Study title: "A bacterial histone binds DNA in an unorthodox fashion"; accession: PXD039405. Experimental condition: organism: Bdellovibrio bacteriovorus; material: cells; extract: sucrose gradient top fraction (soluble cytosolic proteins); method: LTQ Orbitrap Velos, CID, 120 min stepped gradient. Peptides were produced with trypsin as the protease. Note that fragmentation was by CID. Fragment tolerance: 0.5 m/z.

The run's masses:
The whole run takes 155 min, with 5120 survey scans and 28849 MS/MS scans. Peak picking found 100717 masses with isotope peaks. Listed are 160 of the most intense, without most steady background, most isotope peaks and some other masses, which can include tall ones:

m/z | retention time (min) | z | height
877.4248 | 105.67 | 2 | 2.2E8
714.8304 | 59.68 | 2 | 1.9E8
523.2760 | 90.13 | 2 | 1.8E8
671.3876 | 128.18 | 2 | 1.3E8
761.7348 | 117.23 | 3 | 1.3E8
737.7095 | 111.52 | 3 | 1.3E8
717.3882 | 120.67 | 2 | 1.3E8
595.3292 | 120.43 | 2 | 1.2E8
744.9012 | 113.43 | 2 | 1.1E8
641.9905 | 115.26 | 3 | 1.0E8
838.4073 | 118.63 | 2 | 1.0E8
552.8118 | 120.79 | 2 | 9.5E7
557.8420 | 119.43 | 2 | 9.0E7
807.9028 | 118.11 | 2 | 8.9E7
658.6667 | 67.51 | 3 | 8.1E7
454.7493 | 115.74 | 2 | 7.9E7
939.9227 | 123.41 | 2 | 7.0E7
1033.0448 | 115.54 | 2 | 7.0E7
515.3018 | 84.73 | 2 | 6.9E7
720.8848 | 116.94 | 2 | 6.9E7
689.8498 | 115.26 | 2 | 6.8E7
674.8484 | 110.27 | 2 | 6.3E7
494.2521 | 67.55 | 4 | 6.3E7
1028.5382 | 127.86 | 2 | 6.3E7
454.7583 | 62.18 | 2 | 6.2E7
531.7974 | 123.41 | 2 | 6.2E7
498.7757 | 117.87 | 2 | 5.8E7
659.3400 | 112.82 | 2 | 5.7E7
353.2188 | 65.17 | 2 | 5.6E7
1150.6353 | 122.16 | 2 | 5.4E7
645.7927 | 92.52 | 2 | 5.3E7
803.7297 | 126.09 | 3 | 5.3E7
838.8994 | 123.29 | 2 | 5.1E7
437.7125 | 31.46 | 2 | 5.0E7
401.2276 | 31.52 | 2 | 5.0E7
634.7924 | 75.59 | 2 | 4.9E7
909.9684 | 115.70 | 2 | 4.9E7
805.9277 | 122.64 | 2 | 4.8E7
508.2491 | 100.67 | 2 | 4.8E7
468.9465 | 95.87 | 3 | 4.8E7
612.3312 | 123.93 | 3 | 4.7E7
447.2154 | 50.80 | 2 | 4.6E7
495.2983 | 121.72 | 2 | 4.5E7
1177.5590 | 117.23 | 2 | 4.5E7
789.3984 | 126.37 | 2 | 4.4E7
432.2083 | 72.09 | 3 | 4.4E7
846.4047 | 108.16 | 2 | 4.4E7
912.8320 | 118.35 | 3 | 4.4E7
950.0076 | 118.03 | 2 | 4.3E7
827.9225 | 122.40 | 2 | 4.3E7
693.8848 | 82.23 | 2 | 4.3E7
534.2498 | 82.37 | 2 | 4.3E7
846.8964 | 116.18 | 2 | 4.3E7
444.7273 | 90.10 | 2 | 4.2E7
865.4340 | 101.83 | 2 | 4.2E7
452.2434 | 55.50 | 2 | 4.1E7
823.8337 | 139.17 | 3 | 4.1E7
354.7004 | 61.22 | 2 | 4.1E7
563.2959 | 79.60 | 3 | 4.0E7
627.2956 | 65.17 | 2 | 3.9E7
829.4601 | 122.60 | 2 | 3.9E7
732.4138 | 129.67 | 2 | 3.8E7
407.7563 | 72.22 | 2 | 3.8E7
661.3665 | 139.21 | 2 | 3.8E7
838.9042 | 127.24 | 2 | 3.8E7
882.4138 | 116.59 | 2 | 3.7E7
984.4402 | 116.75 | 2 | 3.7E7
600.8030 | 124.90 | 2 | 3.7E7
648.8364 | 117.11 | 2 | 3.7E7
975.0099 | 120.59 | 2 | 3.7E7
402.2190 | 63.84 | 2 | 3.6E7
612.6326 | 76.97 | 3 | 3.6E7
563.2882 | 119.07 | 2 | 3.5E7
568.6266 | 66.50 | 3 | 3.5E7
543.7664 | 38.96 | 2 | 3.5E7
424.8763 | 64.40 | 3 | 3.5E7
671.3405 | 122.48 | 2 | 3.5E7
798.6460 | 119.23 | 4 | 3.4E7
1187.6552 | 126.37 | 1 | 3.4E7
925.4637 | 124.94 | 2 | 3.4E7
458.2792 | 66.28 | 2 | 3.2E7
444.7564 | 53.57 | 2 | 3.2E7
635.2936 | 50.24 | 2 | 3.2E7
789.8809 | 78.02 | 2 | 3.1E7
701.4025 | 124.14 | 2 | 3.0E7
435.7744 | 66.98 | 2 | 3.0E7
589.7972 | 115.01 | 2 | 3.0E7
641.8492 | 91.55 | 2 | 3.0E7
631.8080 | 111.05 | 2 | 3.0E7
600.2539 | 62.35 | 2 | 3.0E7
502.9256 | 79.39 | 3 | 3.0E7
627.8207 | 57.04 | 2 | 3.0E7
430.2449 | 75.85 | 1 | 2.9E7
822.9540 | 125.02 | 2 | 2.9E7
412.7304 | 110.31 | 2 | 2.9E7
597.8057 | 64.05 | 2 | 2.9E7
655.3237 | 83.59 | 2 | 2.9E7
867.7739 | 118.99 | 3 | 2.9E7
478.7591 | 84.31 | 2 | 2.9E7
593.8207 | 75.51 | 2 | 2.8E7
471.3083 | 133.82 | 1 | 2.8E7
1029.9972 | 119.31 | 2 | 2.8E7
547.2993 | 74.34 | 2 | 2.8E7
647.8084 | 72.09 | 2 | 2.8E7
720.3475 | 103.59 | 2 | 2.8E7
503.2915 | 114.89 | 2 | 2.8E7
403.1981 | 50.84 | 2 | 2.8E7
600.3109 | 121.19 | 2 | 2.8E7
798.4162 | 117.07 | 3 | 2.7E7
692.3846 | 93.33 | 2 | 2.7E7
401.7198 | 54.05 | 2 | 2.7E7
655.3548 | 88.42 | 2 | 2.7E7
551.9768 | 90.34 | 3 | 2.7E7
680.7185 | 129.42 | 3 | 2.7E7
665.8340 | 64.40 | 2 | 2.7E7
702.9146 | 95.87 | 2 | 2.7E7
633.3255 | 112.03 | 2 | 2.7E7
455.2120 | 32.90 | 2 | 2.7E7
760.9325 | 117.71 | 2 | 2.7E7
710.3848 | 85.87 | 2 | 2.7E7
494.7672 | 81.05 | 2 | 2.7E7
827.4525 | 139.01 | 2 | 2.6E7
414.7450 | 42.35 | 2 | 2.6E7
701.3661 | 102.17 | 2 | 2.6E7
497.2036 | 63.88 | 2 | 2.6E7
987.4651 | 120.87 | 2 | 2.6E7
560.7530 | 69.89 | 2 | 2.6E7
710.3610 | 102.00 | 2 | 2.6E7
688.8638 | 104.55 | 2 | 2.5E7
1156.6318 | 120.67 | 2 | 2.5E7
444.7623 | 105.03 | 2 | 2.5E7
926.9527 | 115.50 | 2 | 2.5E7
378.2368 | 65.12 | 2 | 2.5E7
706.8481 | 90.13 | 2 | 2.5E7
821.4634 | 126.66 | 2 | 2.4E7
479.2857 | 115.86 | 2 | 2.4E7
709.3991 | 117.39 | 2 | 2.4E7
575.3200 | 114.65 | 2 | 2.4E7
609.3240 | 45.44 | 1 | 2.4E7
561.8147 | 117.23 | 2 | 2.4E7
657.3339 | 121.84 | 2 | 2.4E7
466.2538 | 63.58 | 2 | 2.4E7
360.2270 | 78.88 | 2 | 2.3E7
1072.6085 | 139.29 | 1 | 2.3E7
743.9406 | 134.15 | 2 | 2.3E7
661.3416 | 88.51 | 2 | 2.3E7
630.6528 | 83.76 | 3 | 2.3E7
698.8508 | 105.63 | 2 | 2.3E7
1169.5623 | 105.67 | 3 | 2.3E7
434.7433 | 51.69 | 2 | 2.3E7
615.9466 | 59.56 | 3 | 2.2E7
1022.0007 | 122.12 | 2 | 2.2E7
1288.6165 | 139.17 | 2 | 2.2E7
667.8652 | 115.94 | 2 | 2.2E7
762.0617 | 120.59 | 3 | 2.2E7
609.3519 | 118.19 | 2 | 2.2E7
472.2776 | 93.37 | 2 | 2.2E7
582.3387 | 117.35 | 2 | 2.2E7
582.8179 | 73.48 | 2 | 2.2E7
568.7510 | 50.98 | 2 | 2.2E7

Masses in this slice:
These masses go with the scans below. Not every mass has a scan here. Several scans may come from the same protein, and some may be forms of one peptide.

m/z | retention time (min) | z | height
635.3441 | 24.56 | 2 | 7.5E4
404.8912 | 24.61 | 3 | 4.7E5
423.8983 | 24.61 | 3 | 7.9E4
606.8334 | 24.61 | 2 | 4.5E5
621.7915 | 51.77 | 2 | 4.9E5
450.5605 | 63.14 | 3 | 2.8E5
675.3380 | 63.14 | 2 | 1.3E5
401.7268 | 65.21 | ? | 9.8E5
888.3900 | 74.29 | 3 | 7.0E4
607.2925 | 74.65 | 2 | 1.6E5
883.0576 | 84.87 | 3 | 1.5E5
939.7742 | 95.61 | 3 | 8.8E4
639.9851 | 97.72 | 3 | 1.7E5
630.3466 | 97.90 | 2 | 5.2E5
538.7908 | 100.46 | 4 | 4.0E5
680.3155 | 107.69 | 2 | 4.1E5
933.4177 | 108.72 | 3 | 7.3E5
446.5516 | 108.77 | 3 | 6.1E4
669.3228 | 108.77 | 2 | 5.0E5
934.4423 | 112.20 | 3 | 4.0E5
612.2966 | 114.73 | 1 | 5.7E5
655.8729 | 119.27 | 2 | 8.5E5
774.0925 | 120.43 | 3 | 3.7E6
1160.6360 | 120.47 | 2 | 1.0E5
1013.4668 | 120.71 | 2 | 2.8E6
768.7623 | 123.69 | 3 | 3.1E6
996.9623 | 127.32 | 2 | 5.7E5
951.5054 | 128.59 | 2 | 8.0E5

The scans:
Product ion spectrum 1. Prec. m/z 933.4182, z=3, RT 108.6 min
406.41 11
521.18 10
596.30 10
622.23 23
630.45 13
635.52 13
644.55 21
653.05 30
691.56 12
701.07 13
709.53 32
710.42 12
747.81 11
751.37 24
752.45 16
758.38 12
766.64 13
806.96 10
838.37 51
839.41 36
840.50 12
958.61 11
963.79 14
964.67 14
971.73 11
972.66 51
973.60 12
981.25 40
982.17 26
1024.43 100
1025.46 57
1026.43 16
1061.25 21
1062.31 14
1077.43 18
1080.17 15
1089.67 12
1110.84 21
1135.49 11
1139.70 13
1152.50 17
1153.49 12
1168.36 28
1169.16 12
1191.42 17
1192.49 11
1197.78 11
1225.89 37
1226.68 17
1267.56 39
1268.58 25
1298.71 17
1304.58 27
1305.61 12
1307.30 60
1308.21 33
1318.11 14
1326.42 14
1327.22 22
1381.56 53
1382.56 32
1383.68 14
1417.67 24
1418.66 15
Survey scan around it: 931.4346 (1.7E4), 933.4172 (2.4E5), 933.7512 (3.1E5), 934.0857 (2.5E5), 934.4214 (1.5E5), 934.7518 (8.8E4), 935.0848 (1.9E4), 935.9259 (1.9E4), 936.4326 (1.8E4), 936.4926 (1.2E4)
Fragment annotation: {"y4": 521.18, "b10(2+)": 596.30, "y5": 622.23, "b11(2+)": 653.05, "y11(2+)": 691.56, "b12(2+)": 709.53, "y12(2+)": 747.81, "y6": 751.37, "b13(2+)": 766.64, "y7": 838.37, "b16(2+)": 981.25, "y8": 1024.43, "y8+i": 1025.46, "y17(2+)": 1061.25, "b9": 1077.43, "b18-H2O(2+)": 1080.17, "y18(2+)": 1110.84, "y9-NH3": 1135.49, "b19(2+)": 1139.70, "y9": 1152.50, "y9+i": 1153.49, "y19(2+)": 1168.36, "b10": 1191.42, "b10+i": 1192.49, "y20(2+)": 1225.89, "y10": 1267.56, "y10+i": 1268.58, "b11": 1304.58, "b11+i": 1305.61, "y21(2+)": 1307.30, "b22(2+)": 1326.42, "y11": 1381.56, "y11+i": 1382.56, "b12": 1417.67, "b12+i": 1418.66}
Rank 1: GQYDDVNRENLLNDQWSETDMQK
Match probability: 0.99
Competing matches: none found
From: Penicillin-binding protein activator LpoB (Bd0220, Q6MR79)

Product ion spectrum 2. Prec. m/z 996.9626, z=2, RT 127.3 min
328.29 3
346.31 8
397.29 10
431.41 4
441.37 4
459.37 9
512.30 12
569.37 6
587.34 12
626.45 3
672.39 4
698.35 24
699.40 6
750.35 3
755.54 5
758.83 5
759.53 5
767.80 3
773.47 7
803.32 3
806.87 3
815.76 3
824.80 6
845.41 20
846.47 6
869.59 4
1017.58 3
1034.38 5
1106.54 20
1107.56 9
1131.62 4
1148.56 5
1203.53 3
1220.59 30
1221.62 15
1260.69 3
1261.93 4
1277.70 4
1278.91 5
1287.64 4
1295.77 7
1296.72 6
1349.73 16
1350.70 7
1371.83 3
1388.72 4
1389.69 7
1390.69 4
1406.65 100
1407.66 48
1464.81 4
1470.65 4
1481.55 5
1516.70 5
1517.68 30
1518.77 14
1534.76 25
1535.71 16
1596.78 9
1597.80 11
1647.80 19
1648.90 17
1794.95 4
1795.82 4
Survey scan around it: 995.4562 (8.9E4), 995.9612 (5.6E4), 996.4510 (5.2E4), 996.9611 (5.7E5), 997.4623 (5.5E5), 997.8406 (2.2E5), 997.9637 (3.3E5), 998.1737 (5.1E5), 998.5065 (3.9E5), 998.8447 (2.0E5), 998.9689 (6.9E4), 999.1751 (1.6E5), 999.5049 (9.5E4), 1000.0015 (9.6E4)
Fragment annotation: {"b3-H2O": 328.29, "b3": 346.31, "y3": 397.29, "a4": 431.41, "b4-H2O": 441.37, "b4": 459.37, "y4": 512.30, "b5-H2O": 569.37, "b5": 587.34, "b6-H2O": 626.45, "y5": 698.35, "y5+i": 699.40, "b7-H2O": 755.54, "y12(2+)": 767.80, "b7": 773.47, "y6": 845.41, "y6+i": 846.47, "b8-H2O": 869.59, "b9-NH3": 1017.58, "y8": 1106.54, "y8+i": 1107.56, "b10-NH3": 1131.62, "b10": 1148.56, "y9-NH3": 1203.53, "y9": 1220.59, "y9+i": 1221.62, "b11-H2O": 1277.70, "b11": 1295.77, "b11+i": 1296.72, "y10": 1349.73, "y10+i": 1350.70, "y11-H2O": 1388.72, "y11-NH3": 1389.69, "y11-NH3+i": 1390.69, "y11": 1406.65, "y11+i": 1407.66, "b12-NH3": 1464.81, "y12-H2O": 1516.70, "y12-NH3": 1517.68, "y12-NH3+i": 1518.77, "y12": 1534.76, "y12+i": 1535.71, "b13": 1596.78, "b13+i": 1597.80, "y13": 1647.80, "y13+i": 1648.90, "y14": 1794.95, "y14+i": 1795.82}
Rank 1: TPFLQGENFNFWDSYK
Match probability: 0.99
Competing matches: none found
From: Tryptophan 2,3-dioxygenase (kynA, Q6MM37)

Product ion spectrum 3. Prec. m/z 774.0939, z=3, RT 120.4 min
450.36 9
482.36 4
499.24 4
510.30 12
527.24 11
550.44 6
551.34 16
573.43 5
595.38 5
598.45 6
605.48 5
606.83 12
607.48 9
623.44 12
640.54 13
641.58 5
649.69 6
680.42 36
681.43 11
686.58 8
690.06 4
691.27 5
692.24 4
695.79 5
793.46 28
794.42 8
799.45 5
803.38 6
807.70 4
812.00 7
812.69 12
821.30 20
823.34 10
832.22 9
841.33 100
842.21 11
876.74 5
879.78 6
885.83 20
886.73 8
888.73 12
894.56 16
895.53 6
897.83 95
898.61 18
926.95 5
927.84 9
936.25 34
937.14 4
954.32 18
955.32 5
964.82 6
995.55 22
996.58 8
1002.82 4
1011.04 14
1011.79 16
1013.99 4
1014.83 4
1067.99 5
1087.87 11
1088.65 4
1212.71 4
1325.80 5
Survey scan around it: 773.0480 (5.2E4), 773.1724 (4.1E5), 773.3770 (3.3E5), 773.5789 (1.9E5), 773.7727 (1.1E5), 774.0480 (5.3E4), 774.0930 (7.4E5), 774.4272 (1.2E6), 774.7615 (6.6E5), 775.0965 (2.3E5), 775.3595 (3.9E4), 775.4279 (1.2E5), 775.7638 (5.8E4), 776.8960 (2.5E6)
Fragment annotation: {"y4": 450.36, "b5-NH3": 510.30, "b5": 527.24, "b11(2+)": 550.44, "y5": 551.34, "b12(2+)": 606.83, "b6-NH3": 623.44, "b6": 640.54, "b6+i": 641.58, "y6": 680.42, "y6+i": 681.43, "y13-H2O(2+)": 686.58, "y7": 793.46, "b16-H2O(2+)": 812.00, "b16(2+)": 821.30, "y16-H2O(2+)": 832.22, "y16(2+)": 841.33, "b17(2+)": 885.83, "y17-H2O(2+)": 888.73, "y8": 894.56, "y8+i": 895.53, "y17(2+)": 897.83, "b18(2+)": 936.25, "y18(2+)": 954.32, "b19(2+)": 964.82, "y9": 995.55, "y9+i": 996.58, "y19(2+)": 1011.04, "b21(2+)": 1087.87, "b12": 1212.71, "b13": 1325.80}
Rank 1: GELNILPGHAPLITTLETGVM[+15.9949]K
Match probability: 0.99
Competing matches: none found
From: ATP synthase epsilon chain (atpC, Q6MGM8)

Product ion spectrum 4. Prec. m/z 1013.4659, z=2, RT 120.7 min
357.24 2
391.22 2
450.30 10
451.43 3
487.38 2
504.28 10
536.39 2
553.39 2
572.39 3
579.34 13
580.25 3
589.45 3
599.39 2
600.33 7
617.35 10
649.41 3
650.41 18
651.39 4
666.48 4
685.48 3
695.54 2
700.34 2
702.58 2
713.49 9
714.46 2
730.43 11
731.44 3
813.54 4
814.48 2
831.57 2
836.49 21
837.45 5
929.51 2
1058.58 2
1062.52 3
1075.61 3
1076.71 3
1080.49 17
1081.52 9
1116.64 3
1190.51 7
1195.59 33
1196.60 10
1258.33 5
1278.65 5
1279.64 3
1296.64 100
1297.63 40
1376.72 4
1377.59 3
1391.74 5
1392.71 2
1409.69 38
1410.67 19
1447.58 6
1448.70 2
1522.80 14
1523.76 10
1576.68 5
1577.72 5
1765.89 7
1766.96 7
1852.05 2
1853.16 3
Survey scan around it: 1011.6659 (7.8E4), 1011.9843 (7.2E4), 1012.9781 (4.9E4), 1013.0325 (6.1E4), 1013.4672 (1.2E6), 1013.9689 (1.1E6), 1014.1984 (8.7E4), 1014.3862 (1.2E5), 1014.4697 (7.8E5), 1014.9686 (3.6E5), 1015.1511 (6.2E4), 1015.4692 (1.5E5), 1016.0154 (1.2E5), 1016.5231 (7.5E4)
Fragment annotation: {"b3-H2O": 357.24, "y3": 450.30, "y3+i": 451.43, "b4-NH3": 487.38, "b4": 504.28, "y4": 579.34, "y4+i": 580.25, "b5-H2O": 599.39, "b5-NH3": 600.33, "b5": 617.35, "y5": 650.41, "y5+i": 651.39, "a6": 702.58, "b6-NH3": 713.49, "b6-NH3+i": 714.46, "b6": 730.43, "b6+i": 731.44, "b7-H2O": 813.54, "b7": 831.57, "y6": 836.49, "y6+i": 837.45, "b8-NH3": 929.51, "b9-NH3": 1058.58, "y8-H2O": 1062.52, "b9": 1075.61, "y8": 1080.49, "y8+i": 1081.52, "b10": 1190.51, "y9": 1195.59, "y9+i": 1196.60, "y10-H2O": 1278.65, "y10": 1296.64, "y10+i": 1297.63, "b11": 1376.72, "b11+i": 1377.59, "y11-H2O": 1391.74, "y11": 1409.69, "y11+i": 1410.67, "b12": 1447.58, "b12+i": 1448.70, "y12": 1522.80, "y12+i": 1523.76, "b13": 1576.68, "b13+i": 1577.72, "y14": 1765.89, "y14+i": 1766.96}
Rank 1: IM[+15.9949]NELITDEDWAEFQR
Match probability: 0.99
Competing matches: none found
From: ATP synthase epsilon chain (atpC, Q6MGM8)

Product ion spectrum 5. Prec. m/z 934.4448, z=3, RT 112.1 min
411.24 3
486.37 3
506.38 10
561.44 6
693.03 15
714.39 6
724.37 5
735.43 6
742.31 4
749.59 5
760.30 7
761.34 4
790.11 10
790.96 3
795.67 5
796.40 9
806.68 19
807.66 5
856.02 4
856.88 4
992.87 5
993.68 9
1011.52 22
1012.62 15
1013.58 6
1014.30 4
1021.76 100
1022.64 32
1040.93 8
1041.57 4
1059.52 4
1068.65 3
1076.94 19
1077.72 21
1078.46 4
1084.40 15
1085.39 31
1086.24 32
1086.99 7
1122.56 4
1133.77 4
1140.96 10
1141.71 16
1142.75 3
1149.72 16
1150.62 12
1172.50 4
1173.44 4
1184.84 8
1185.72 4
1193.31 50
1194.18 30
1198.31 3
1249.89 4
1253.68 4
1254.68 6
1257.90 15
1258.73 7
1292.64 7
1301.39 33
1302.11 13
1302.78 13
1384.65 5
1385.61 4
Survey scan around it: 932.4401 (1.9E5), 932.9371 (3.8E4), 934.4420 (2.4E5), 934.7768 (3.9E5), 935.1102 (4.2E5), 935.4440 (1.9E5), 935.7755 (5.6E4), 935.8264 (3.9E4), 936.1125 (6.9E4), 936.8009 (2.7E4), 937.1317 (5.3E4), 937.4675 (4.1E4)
Fragment annotation: {"y9(2+)": 506.38, "y12(2+)": 693.03, "y6": 714.39, "b7-H2O": 742.31, "y13(2+)": 749.59, "b7": 760.30, "b7+i": 761.34, "y14(2+)": 806.68, "y9": 1011.52, "y9+i": 1012.62, "y18(2+)": 1021.76, "b10-H2O": 1059.52, "y19(2+)": 1085.39, "y10-NH3": 1122.56, "y20-H2O(2+) or y20-NH3(2+)": 1140.96, "y20(2+)": 1149.72, "b11-H2O": 1172.50, "y21(2+)": 1193.31, "y11": 1253.68, "y22(2+)": 1257.90, "y23(2+)": 1301.39, "y12": 1384.65, "y12+i": 1385.61}
Rank 1: SLSESQQGEMLNIMNQPSLHDSVEK
Match probability: 0.99
Competing matches: none found
From: Tryptophan 2,3-dioxygenase (kynA, Q6MM37)

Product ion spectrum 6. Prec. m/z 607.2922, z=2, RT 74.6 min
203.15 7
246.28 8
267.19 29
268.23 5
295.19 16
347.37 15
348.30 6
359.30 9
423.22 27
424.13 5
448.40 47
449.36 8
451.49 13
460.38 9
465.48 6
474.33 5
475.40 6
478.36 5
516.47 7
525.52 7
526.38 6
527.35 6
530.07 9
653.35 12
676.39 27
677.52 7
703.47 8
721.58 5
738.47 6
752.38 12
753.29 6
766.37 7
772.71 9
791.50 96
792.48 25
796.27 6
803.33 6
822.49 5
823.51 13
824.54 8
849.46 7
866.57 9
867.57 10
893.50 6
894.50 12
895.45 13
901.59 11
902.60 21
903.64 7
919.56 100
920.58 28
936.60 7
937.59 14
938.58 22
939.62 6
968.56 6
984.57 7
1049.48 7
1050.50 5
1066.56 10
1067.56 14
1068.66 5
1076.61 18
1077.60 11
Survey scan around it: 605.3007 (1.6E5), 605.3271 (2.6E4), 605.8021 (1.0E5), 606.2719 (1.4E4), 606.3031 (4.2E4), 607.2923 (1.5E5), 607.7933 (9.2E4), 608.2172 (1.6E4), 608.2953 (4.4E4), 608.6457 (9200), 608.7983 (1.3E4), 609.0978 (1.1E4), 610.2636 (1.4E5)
Fragment annotation: {"y2": 246.28, "a2": 267.19, "b2": 295.19, "y3": 347.37, "b3": 423.22, "b3+i": 424.13, "y4": 448.40, "y4+i": 449.36, "y8-H2O(2+)": 451.49, "y8(2+)": 460.38, "b5": 653.35, "y6": 676.39, "y6+i": 677.52, "a6": 738.47, "b6": 766.37, "y7": 791.50, "y7+i": 792.48, "b7-H2O": 849.46, "b7": 867.57, "y8": 919.56, "y8+i": 920.58, "b8": 968.56, "y9": 1066.56, "b9": 1067.56, "b9+i": 1068.66}
Rank 1: M[+15.9949]FQDDITTVK
Match probability: 0.99
Competing matches: none found
From: Tryptophan 2,3-dioxygenase (kynA, Q6MM37)

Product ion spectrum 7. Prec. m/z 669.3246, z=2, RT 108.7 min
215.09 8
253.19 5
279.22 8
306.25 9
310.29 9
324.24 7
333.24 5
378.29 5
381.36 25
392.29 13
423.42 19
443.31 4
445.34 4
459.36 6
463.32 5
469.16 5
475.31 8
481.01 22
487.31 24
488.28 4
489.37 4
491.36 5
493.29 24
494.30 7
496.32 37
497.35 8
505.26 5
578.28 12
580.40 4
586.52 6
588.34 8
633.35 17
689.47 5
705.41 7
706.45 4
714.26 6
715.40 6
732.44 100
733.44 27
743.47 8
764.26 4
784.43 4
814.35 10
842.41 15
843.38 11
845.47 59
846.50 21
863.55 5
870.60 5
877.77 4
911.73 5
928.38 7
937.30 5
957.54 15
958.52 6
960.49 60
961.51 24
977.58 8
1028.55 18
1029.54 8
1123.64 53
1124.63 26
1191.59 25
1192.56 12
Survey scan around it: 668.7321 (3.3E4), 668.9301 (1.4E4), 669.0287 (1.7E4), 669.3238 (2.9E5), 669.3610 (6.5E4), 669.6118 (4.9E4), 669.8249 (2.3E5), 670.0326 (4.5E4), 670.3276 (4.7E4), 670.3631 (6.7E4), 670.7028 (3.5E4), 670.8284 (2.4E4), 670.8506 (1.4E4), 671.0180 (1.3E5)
Fragment annotation: {"b2": 215.09, "y2": 310.29, "b3": 378.29, "y3": 381.36, "y7(2+)": 423.42, "b4-H2O": 475.31, "y8(2+)": 481.01, "b4": 493.29, "b4+i": 494.30, "y4": 496.32, "y4+i": 497.35, "b5-H2O": 588.34, "y5": 633.35, "b6": 705.41, "b6+i": 706.45, "y6-NH3": 715.40, "y6": 732.44, "y6+i": 733.44, "b7": 842.41, "b7+i": 843.38, "y7": 845.47, "y7+i": 846.50, "b8": 957.54, "b8+i": 958.52, "y8": 960.49, "y8+i": 961.51, "b9": 1028.55, "b9+i": 1029.54, "y9": 1123.64, "y9+i": 1124.63, "b10": 1191.59, "b10+i": 1192.56}
Rank 1: DVYDLVHDAYK
Match probability: 0.99
Competing matches: none found
From: Xaa-Pro aminopeptidase (pepP, Q6MN88)

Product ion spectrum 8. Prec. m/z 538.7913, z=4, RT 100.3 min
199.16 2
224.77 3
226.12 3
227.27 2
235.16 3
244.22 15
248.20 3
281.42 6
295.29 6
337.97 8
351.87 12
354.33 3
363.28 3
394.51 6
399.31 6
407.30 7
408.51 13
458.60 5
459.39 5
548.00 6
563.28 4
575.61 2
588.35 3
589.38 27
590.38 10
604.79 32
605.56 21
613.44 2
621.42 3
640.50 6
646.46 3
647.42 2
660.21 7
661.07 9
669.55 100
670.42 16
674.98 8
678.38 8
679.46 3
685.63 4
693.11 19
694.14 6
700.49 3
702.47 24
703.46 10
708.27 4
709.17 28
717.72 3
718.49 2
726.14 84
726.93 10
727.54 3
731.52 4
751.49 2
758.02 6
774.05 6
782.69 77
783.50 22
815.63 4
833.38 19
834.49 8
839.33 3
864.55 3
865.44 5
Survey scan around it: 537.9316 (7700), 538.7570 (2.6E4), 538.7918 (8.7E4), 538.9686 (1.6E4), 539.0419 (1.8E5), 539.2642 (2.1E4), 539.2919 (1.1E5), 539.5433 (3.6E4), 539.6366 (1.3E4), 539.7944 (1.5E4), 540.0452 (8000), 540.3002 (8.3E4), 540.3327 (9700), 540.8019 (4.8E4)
Fragment annotation: no ion series assigned
Rank 1: no confident match

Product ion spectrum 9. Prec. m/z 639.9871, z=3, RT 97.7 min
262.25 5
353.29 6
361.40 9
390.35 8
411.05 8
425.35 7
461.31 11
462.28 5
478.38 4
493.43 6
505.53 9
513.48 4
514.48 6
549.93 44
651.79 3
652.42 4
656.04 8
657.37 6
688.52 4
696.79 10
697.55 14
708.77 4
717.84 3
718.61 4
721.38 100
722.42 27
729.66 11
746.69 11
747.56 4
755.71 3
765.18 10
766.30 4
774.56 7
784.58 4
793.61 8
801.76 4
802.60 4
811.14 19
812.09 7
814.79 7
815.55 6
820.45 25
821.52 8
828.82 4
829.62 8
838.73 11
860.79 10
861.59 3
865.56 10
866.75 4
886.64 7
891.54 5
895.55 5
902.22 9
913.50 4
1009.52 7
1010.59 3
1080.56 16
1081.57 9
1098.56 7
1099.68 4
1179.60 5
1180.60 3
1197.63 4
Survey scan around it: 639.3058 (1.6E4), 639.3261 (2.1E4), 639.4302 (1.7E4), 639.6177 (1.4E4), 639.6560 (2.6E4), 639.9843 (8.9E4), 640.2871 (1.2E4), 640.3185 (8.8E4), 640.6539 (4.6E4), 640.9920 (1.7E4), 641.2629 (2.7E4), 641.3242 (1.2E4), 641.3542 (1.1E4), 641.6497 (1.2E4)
Fragment annotation: {"y2": 262.25, "b3-H2O": 353.29, "y7(2+)": 361.40, "y4": 390.35, "y8(2+)": 411.05, "y5": 461.31, "b8-H2O(2+)": 505.53, "b8(2+)": 514.48, "b9(2+)": 549.93, "b11(2+)": 656.04, "y13(2+)": 717.84, "y7": 721.38, "y7+i": 722.42, "b12(2+)": 729.66, "b13(2+)": 765.18, "y14(2+)": 774.56, "b14(2+)": 793.61, "y8": 820.45, "y8+i": 821.52, "y15(2+)": 838.73, "y9": 891.54, "b7": 913.50, "b8-H2O": 1009.52, "b8-H2O+i": 1010.59, "b9-H2O": 1080.56, "b9-H2O+i": 1081.57, "b9": 1098.56, "b9+i": 1099.68, "b10-H2O": 1179.60, "b10-H2O+i": 1180.60, "b10": 1197.63}
Rank 1: ELQLHYENAVLM[+15.9949]AGADK
Match probability: 0.99
Competing matches: none found
From: Xaa-Pro aminopeptidase (pepP, Q6MN88)

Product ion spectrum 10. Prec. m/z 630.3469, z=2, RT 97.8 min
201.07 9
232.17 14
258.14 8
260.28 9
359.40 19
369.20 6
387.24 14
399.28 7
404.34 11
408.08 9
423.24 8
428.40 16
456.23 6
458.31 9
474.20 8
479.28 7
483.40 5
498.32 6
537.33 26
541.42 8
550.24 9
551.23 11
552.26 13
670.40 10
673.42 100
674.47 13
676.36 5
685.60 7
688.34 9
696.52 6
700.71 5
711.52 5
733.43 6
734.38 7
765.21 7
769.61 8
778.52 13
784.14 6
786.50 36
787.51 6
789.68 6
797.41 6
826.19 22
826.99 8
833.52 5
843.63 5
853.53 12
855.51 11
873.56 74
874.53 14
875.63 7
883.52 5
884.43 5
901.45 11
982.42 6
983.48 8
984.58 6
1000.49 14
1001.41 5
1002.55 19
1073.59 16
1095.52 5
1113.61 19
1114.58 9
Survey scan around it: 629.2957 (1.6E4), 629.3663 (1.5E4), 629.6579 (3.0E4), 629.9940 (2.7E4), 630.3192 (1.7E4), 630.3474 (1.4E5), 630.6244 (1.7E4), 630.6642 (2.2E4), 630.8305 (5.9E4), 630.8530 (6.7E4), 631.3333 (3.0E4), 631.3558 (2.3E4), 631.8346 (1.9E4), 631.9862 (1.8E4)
Fragment annotation: {"b3": 258.14, "y2": 260.28, "y3": 359.40, "b4-H2O": 369.20, "b4": 387.24, "y8-H2O(2+)": 428.40, "b5-H2O": 456.23, "y4": 458.31, "b5": 474.20, "y10(2+)": 537.33, "b7-H2O": 670.40, "y6": 673.42, "y6+i": 674.47, "b7": 688.34, "y7": 786.50, "y7+i": 787.51, "y8-H2O": 855.51, "y8": 873.56, "y8+i": 874.53, "b9-H2O": 883.52, "b9-NH3": 884.43, "b9": 901.45, "b10-H2O": 982.42, "b10-NH3": 983.48, "b10": 1000.49, "b10+i": 1001.41, "y9": 1002.55, "y10": 1073.59, "b11-H2O": 1095.52, "b11": 1113.61, "b11+i": 1114.58}
Rank 1: GEAESLTNVVLK
Match probability: 0.99
Competing matches: none found
From: Xaa-Pro aminopeptidase (pepP, Q6MN88)

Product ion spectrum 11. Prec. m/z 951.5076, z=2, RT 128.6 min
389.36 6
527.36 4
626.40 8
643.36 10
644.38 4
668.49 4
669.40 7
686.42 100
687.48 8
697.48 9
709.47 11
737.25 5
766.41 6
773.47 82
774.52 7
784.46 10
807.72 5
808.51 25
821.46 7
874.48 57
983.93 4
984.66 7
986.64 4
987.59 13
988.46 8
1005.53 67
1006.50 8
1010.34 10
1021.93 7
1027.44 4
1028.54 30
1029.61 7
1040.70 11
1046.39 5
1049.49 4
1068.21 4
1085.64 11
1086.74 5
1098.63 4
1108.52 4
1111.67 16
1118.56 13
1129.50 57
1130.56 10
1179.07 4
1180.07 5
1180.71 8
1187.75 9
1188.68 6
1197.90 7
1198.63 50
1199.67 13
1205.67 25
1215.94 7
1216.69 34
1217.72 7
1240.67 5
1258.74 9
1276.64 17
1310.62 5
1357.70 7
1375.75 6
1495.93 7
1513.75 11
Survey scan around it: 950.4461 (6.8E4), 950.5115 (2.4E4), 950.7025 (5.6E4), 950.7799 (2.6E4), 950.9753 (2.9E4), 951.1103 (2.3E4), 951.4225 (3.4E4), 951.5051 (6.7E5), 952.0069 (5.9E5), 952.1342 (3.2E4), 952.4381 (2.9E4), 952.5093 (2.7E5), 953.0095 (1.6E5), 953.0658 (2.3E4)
Fragment annotation: {"y4": 389.36, "b5": 527.36, "b6": 626.40, "y7-H2O": 668.49, "y7": 686.42, "y7+i": 687.48, "b7": 697.48, "b8-H2O": 766.41, "y8": 773.47, "y8+i": 774.52, "b8": 784.46, "y9": 874.48, "y10-H2O": 987.59, "y10": 1005.53, "y10+i": 1006.50, "b10": 1028.54, "b10+i": 1029.61, "b11-H2O": 1111.67, "y11": 1118.56, "b11": 1129.50, "b11+i": 1130.56, "b12-H2O": 1198.63, "b12-H2O+i": 1199.67, "y12": 1205.67, "b12": 1216.69, "b12+i": 1217.72, "y13-H2O": 1258.74, "y13": 1276.64, "y14-H2O": 1357.70, "y14": 1375.75, "b15-H2O": 1495.93, "b15": 1513.75}
Rank 1: AVQDLVASLMTSPSINGAK
Match probability: 0.99
Competing matches: none found
From: Penicillin-binding protein activator LpoB (Bd0220, Q6MR79)

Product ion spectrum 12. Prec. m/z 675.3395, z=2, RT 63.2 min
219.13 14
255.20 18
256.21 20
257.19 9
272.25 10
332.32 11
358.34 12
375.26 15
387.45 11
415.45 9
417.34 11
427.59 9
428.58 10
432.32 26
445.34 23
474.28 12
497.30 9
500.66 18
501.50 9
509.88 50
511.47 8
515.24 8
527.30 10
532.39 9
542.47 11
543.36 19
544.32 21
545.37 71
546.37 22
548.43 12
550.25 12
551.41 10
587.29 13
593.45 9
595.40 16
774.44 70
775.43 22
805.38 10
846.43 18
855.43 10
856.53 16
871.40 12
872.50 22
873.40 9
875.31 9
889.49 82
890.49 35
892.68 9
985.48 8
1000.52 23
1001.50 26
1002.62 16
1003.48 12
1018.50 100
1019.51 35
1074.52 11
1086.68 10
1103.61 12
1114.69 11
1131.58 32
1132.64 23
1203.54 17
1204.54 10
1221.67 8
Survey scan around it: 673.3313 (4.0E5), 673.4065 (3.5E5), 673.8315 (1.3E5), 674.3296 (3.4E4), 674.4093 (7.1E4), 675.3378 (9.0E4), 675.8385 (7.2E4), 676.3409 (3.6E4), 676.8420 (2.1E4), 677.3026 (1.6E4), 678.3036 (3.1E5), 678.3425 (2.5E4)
Fragment annotation: {"b2": 219.13, "b3": 332.32, "y3": 432.32, "y7(2+)": 445.34, "y8(2+)": 509.88, "y4": 545.37, "y4+i": 546.37, "y6": 774.44, "y6+i": 775.43, "b7": 805.38, "y7": 889.49, "y7+i": 890.49, "y8-H2O": 1000.52, "y8-NH3": 1001.50, "y8-NH3+i": 1002.62, "y8": 1018.50, "y8+i": 1019.51, "b9": 1074.52, "y9": 1131.58, "y9+i": 1132.64, "b10": 1203.54, "b10+i": 1204.54}
Rank 1: AFIEDNDLREK
Match probability: 0.99
Competing matches: none found
From: Xaa-Pro aminopeptidase (pepP, Q6MN88)

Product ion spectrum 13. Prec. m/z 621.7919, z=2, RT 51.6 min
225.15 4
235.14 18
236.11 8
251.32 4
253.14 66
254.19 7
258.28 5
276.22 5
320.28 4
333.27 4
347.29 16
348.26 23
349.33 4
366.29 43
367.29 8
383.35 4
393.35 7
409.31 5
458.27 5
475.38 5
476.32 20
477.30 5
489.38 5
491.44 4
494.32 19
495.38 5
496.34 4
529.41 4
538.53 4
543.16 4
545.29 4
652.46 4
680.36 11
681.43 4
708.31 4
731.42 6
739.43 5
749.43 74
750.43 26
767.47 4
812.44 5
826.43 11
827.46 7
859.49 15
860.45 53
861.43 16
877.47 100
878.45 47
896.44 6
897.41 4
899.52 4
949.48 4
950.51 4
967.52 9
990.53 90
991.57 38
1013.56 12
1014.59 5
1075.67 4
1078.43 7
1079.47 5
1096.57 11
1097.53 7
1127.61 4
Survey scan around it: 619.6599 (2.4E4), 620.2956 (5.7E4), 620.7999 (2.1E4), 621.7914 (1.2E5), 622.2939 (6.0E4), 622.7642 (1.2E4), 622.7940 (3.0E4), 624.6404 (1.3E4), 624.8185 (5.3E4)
Fragment annotation: {"a2": 225.15, "b2-H2O": 235.14, "b2": 253.14, "y2-H2O": 258.28, "y2": 276.22, "y3": 347.29, "b3-H2O": 348.26, "b3": 366.29, "b3+i": 367.29, "y4-H2O": 458.27, "y4 or b4-H2O": 476.32, "b4": 494.32, "b4+i": 495.38, "y5-H2O": 545.29, "b5": 680.36, "b5+i": 681.43, "y6-H2O": 731.42, "a6": 739.43, "y6": 749.43, "b6": 767.47, "y7-H2O": 859.49, "y7-NH3": 860.45, "y7-NH3+i": 861.43, "y7": 877.47, "y7+i": 878.45, "b7": 896.44, "b7+i": 897.41, "b8-H2O": 949.48, "b8": 967.52, "y8": 990.53, "y8+i": 991.57, "b9": 1096.57, "b9+i": 1097.53, "y9": 1127.61}
Rank 1: DHIQWSEAEK
Match probability: 0.99
Competing matches: none found
From: Xaa-Pro aminopeptidase (pepP, Q6MN88)

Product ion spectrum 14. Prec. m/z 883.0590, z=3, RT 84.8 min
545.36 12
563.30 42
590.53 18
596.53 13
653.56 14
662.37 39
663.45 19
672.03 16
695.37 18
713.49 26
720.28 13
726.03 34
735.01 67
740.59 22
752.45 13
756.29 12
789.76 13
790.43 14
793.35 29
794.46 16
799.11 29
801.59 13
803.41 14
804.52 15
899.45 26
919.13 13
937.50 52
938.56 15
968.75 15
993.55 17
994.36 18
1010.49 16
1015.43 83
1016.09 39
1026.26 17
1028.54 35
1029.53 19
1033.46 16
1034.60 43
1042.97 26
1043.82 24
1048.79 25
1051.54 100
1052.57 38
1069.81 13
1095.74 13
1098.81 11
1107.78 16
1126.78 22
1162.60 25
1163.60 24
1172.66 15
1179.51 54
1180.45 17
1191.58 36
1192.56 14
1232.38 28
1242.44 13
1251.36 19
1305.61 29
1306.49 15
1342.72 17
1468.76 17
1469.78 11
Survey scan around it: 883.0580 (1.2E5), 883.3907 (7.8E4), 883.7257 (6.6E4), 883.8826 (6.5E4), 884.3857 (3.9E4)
Fragment annotation: {"y5": 563.30, "y11(2+)": 590.53, "b10(2+)": 596.53, "b11(2+)": 653.56, "y6": 662.37, "y6+i": 663.45, "y12(2+)": 672.03, "b6-H2O": 695.37, "b6": 713.49, "b12-H2O(2+)": 726.03, "b12(2+)": 735.01, "y7": 793.35, "y7+i": 794.46, "b13(2+)": 799.11, "b8 or b15(2+)": 899.45, "b16-H2O(2+)": 919.13, "y9": 937.50, "y9+i": 938.56, "b17(2+)": 993.55, "b9-H2O": 1010.49, "b9": 1028.54, "b9+i": 1029.53, "y10-H2O": 1033.46, "b18(2+)": 1042.97, "y10": 1051.54, "y10+i": 1052.57, "b19(2+)": 1107.78, "y11": 1179.51, "y11+i": 1180.45, "b10": 1191.58, "b10+i": 1192.56, "b11": 1305.61, "b11+i": 1306.49, "y12": 1342.72, "b12": 1468.76, "b12+i": 1469.78}
Rank 1: EARQDIADEYNYQNSGMVEEGTK
Match probability: 0.99
Competing matches: none found
From: Penicillin-binding protein activator LpoB (Bd0220, Q6MR79)

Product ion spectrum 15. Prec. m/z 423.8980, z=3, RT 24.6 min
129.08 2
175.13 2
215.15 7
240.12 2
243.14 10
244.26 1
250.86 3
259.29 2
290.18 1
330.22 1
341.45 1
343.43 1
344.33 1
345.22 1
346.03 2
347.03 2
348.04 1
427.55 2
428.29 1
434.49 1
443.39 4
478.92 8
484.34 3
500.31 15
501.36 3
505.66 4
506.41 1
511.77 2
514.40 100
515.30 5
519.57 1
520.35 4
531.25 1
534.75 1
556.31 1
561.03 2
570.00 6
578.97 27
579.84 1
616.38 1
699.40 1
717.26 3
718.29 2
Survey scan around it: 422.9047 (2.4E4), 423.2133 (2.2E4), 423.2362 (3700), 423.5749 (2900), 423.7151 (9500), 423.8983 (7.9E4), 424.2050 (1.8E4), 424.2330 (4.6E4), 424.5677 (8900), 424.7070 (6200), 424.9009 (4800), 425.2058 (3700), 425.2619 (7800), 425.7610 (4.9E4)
Fragment annotation: {"a2": 215.15, "b2": 243.14, "y4(2+)": 250.86, "y7(2+)": 443.39, "y8(2+)": 478.92, "y4": 500.31, "y4+i": 501.36, "y9(2+) or b5": 514.40, "y10-H2O(2+)": 570.00, "y10(2+)": 578.97}
Rank 1: IEAAEQQPAK[+57.0215]K
Match probability: 0.45
Competing matches: IEAAE[+57.0215]QQPAKK - 0.20
The peaks do not settle the modification site.
From: ATP synthase epsilon chain (atpC, Q6MGM8), if the peptide is right

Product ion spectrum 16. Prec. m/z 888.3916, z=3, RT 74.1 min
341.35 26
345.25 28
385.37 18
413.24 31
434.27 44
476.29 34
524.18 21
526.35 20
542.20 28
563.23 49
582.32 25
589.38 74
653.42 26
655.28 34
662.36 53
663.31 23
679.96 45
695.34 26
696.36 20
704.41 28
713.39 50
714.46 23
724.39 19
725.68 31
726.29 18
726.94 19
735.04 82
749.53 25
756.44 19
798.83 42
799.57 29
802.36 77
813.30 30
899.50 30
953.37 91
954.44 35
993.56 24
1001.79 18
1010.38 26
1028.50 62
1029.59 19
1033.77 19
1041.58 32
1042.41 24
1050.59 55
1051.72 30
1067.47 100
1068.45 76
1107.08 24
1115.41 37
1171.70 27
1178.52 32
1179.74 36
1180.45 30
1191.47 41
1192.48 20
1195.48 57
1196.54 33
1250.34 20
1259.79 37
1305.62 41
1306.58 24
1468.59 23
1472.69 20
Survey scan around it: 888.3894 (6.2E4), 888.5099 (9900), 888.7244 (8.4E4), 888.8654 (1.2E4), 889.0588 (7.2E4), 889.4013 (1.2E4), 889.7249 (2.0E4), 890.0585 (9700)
Compared with scan 14, the neutral mass is about 16.00 Da heavier. The peaks in common include scan 14's b10, b11, b11(2+), b12, b12(2+), b13(2+), y5 and y6. Shifted by that mass, divided by the ion's charge: scan 14's b17(2+) to 1001.79, b19(2+) to 1115.41, y9 to 953.37, y10 to 1067.47, y11 to 1195.48.
Fragment annotation: {"y4": 434.27, "y5": 563.23, "b5-H2O": 582.32, "b11(2+)": 653.42, "y6": 662.36, "y6+i": 663.31, "y12(2+)": 679.96, "b6-H2O": 695.34, "b6": 713.39, "b6+i": 714.46, "b12-NH3(2+) or b12-H2O(2+)": 726.29, "b12(2+)": 735.04, "a7": 756.44, "b13(2+)": 798.83, "b8 or b15(2+)": 899.50, "y9": 953.37, "y9+i": 954.44, "b17(2+)": 1001.79, "b9-H2O": 1010.38, "b9": 1028.50, "b9+i": 1029.59, "y10": 1067.47, "y10+i": 1068.45, "b19(2+)": 1115.41, "b20(2+)": 1180.45, "b10": 1191.47, "b10+i": 1192.48, "y11": 1195.48, "y11+i": 1196.54, "b11": 1305.62, "b11+i": 1306.58, "b12": 1468.59, "y13": 1472.69}
Rank 1: EARQDIADEYNYQNSGM[+15.9949]VEEGTK
Match probability: 0.99
Competing matches: none found
From: Penicillin-binding protein activator LpoB (Bd0220, Q6MR79)

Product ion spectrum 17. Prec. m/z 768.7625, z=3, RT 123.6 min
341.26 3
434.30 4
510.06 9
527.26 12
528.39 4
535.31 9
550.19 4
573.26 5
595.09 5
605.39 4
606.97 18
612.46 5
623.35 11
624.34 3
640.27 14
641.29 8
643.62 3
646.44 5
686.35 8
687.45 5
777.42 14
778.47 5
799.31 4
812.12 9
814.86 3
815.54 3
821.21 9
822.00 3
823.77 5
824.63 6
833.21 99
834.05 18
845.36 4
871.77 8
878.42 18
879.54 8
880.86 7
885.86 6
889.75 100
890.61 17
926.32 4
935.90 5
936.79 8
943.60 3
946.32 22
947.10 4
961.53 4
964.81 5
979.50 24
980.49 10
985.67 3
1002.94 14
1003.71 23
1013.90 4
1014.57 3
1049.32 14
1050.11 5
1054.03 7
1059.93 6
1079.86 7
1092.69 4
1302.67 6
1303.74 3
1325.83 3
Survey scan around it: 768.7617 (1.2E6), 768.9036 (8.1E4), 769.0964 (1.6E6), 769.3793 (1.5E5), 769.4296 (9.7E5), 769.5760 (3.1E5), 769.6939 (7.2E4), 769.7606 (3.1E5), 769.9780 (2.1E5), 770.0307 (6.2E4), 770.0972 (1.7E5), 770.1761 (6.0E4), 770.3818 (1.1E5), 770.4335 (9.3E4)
Against scan 3, this peptide measures about 15.99 Da lighter. The peaks in common include scan 3's b5, b6, b12(2+), b13 and b16(2+). Moved by the same mass: scan 3's y4 to 434.30, y5 to 535.31, y7 to 777.42, y8 to 878.42, y9 to 979.50.
Fragment annotation: {"y4": 434.30, "b5": 527.26, "b5+i": 528.39, "y5": 535.31, "b12(2+)": 606.97, "b6-NH3": 623.35, "b6-NH3+i": 624.34, "b6": 640.27, "y7": 777.42, "y7+i": 778.47, "b16-H2O(2+)": 812.12, "b16(2+)": 821.21, "y16(2+)": 833.21, "y8": 878.42, "y8+i": 879.54, "y17(2+)": 889.75, "y18(2+)": 946.32, "y9-H2O": 961.53, "y9": 979.50, "y9+i": 980.49, "y19(2+)": 1002.94, "y10": 1092.69, "y12": 1302.67, "y12+i": 1303.74, "b13": 1325.83}
Rank 1: GELNILPGHAPLITTLETGVMK
Match probability: 0.99
Competing matches: none found
From: ATP synthase epsilon chain (atpC, Q6MGM8)

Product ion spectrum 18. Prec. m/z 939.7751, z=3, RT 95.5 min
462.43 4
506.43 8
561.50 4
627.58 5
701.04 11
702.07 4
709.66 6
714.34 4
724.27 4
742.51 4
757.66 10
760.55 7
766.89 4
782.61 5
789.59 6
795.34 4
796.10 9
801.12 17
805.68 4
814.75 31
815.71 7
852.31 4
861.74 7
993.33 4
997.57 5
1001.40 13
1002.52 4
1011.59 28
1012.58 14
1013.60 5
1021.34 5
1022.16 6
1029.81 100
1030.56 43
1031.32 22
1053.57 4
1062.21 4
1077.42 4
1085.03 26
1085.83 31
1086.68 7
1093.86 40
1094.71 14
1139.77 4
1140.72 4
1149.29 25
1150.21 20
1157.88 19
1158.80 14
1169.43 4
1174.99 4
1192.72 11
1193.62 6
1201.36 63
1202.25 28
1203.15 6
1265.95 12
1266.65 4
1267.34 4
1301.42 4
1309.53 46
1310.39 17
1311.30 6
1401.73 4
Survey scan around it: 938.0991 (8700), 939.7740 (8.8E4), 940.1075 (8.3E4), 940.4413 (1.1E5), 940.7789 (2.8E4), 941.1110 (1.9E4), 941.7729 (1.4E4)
Compared with scan 5, this peptide measures about 15.99 Da heavier. Recurring here: that scan's b7, y6, y9 and y9(2+). Shifted by that mass, divided by the ion's charge: scan 5's y12(2+) to 701.04, y13(2+) to 757.66, y14(2+) to 814.75, y18(2+) to 1029.81, y19(2+) to 1093.86.
Fragment annotation: {"y4": 462.43, "y9(2+)": 506.43, "y12(2+)": 701.04, "y6": 714.34, "y13(2+)": 757.66, "b7": 760.55, "y21(3+)": 801.12, "y14(2+)": 814.75, "y17(2+)": 1001.40, "y9": 1011.59, "y9+i": 1012.58, "y18(2+)": 1029.81, "b10": 1077.42, "y19(2+)": 1093.86, "y20(2+)": 1157.88, "y21(2+)": 1201.36, "y22(2+)": 1265.95, "y23(2+)": 1309.53}
Rank 1: SLSESQQGEMLNIM[+15.9949]NQPSLHDSVEK
Match probability: 0.99
Competing matches: none found
From: Tryptophan 2,3-dioxygenase (kynA, Q6MM37)

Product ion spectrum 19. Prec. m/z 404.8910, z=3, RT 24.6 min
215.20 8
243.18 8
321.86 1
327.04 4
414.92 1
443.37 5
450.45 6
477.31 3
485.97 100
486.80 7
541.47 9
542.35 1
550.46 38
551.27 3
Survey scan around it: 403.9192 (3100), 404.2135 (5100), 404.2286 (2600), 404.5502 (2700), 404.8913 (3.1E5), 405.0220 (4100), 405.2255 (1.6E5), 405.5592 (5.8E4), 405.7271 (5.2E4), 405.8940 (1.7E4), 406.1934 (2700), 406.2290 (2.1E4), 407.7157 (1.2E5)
Fragment annotation: {"a2": 215.20, "b2": 243.18, "y4": 443.37, "y8(2+)": 450.45, "y9(2+)": 485.97, "y10-H2O(2+)": 541.47, "y10(2+)": 550.46}
Rank 1: IEAAEQQPAKK
Match probability: 0.99
Competing matches: none found
From: ATP synthase epsilon chain (atpC, Q6MGM8)

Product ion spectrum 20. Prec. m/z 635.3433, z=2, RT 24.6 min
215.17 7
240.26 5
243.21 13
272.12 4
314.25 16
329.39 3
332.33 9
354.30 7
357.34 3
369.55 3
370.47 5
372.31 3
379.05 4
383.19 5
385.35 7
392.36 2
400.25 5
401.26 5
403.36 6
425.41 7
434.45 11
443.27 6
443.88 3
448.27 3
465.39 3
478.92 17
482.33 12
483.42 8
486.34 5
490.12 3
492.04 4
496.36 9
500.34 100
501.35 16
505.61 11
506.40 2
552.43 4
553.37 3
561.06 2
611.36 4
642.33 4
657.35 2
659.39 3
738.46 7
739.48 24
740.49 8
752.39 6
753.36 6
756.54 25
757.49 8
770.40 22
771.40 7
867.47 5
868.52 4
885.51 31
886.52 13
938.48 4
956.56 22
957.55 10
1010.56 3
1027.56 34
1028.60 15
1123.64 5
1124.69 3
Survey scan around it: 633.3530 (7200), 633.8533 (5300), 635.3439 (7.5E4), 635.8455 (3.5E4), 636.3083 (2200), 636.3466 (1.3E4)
Against scan 19, the neutral mass is about 57.02 Da heavier. Recurring here: scan 19's b2. Shifted by that mass, divided by the ion's charge: scan 19's y4 to 500.34, y8(2+) to 478.92.
Fragment annotation: {"a2": 215.17, "b2": 243.21, "b3": 314.25, "y2": 332.33, "a4": 357.34, "y3": 403.36, "y7-H2O(2+)": 434.45, "y7(2+)": 443.27, "y8(2+)": 478.92, "y4-H2O": 482.33, "a5": 486.34, "b5-H2O": 496.36, "y4": 500.34, "y4+i": 501.35, "y5-NH3": 611.36, "b6": 642.33, "y6-H2O": 738.46, "y6-NH3": 739.48, "y6-NH3+i": 740.49, "b7-H2O": 752.39, "b7-NH3": 753.36, "y6": 756.54, "y6+i": 757.49, "b7": 770.40, "b7+i": 771.40, "y7": 885.51, "y7+i": 886.52, "b9": 938.48, "y8": 956.56, "y8+i": 957.55, "y9-NH3": 1010.56, "y9": 1027.56, "y9+i": 1028.60, "b10": 1123.64, "b10+i": 1124.69}
Rank 1: IEAAEQQPAK[+57.0215]K
Match probability: 0.90
Competing matches: none found
From: ATP synthase epsilon chain (atpC, Q6MGM8)

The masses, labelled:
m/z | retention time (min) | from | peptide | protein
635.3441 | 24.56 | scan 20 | IEAAEQQPAK[+57.0215]K | atpC
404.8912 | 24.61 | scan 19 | IEAAEQQPAKK | atpC
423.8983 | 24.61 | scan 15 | IEAAEQQPAK[+57.0215]K (only a guess) | atpC, if the peptide is right
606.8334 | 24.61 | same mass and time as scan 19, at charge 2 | IEAAEQQPAKK | atpC
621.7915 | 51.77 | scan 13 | DHIQWSEAEK | pepP
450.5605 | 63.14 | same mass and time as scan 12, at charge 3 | AFIEDNDLREK | pepP
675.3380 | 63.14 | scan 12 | AFIEDNDLREK | pepP
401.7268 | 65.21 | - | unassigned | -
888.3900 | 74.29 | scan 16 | EARQDIADEYNYQNSGM[+15.9949]VEEGTK | Penicillin-binding protein activator LpoB (Q6MR79)
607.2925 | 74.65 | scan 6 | M[+15.9949]FQDDITTVK | kynA
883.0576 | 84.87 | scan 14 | EARQDIADEYNYQNSGMVEEGTK | Penicillin-binding protein activator LpoB (Q6MR79)
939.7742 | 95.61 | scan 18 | SLSESQQGEMLNIM[+15.9949]NQPSLHDSVEK | kynA
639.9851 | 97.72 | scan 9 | ELQLHYENAVLM[+15.9949]AGADK | pepP
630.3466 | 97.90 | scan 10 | GEAESLTNVVLK | pepP
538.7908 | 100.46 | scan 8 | unassigned | -
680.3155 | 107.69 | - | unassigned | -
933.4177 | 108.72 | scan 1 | GQYDDVNRENLLNDQWSETDMQK | Penicillin-binding protein activator LpoB (Q6MR79)
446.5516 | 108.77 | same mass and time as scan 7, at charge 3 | DVYDLVHDAYK | pepP
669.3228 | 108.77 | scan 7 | DVYDLVHDAYK | pepP
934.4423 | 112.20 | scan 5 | SLSESQQGEMLNIMNQPSLHDSVEK | kynA
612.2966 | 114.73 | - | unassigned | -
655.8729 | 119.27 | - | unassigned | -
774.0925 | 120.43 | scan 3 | GELNILPGHAPLITTLETGVM[+15.9949]K | atpC
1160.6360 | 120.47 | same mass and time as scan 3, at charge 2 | GELNILPGHAPLITTLETGVM[+15.9949]K | atpC
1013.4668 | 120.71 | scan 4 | IM[+15.9949]NELITDEDWAEFQR | atpC
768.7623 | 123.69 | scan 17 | GELNILPGHAPLITTLETGVMK | atpC
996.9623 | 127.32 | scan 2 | TPFLQGENFNFWDSYK | kynA
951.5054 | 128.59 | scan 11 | AVQDLVASLMTSPSINGAK | Penicillin-binding protein activator LpoB (Q6MR79)

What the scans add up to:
- Scans 1, 11, 14 and 16: 3 peptides of Penicillin-binding protein activator LpoB (Bd0220, Q6MR79). These scans cover residues 50-91 and 134-156 of its 221 residues.
- Scans 2, 5, 6 and 18: 3 peptides of Tryptophan 2,3-dioxygenase (kynA, Q6MM37). These scans cover residues 148-172, 177-192 and 198-207 of its 359 residues.
- Scans 3, 4, 17, 19 and 20: 3 peptides of ATP synthase epsilon chain (atpC, Q6MGM8). These scans cover residues 30-51, 106-121 and 130-140 of its 140 residues. Scan 15 may belong here too.
- Scans 7, 9, 10, 12 and 13: 5 peptides of Xaa-Pro aminopeptidase (pepP, Q6MN88). These scans cover residues 181-197, 259-269, 373-383, 386-395 and 413-424 of its 424 residues.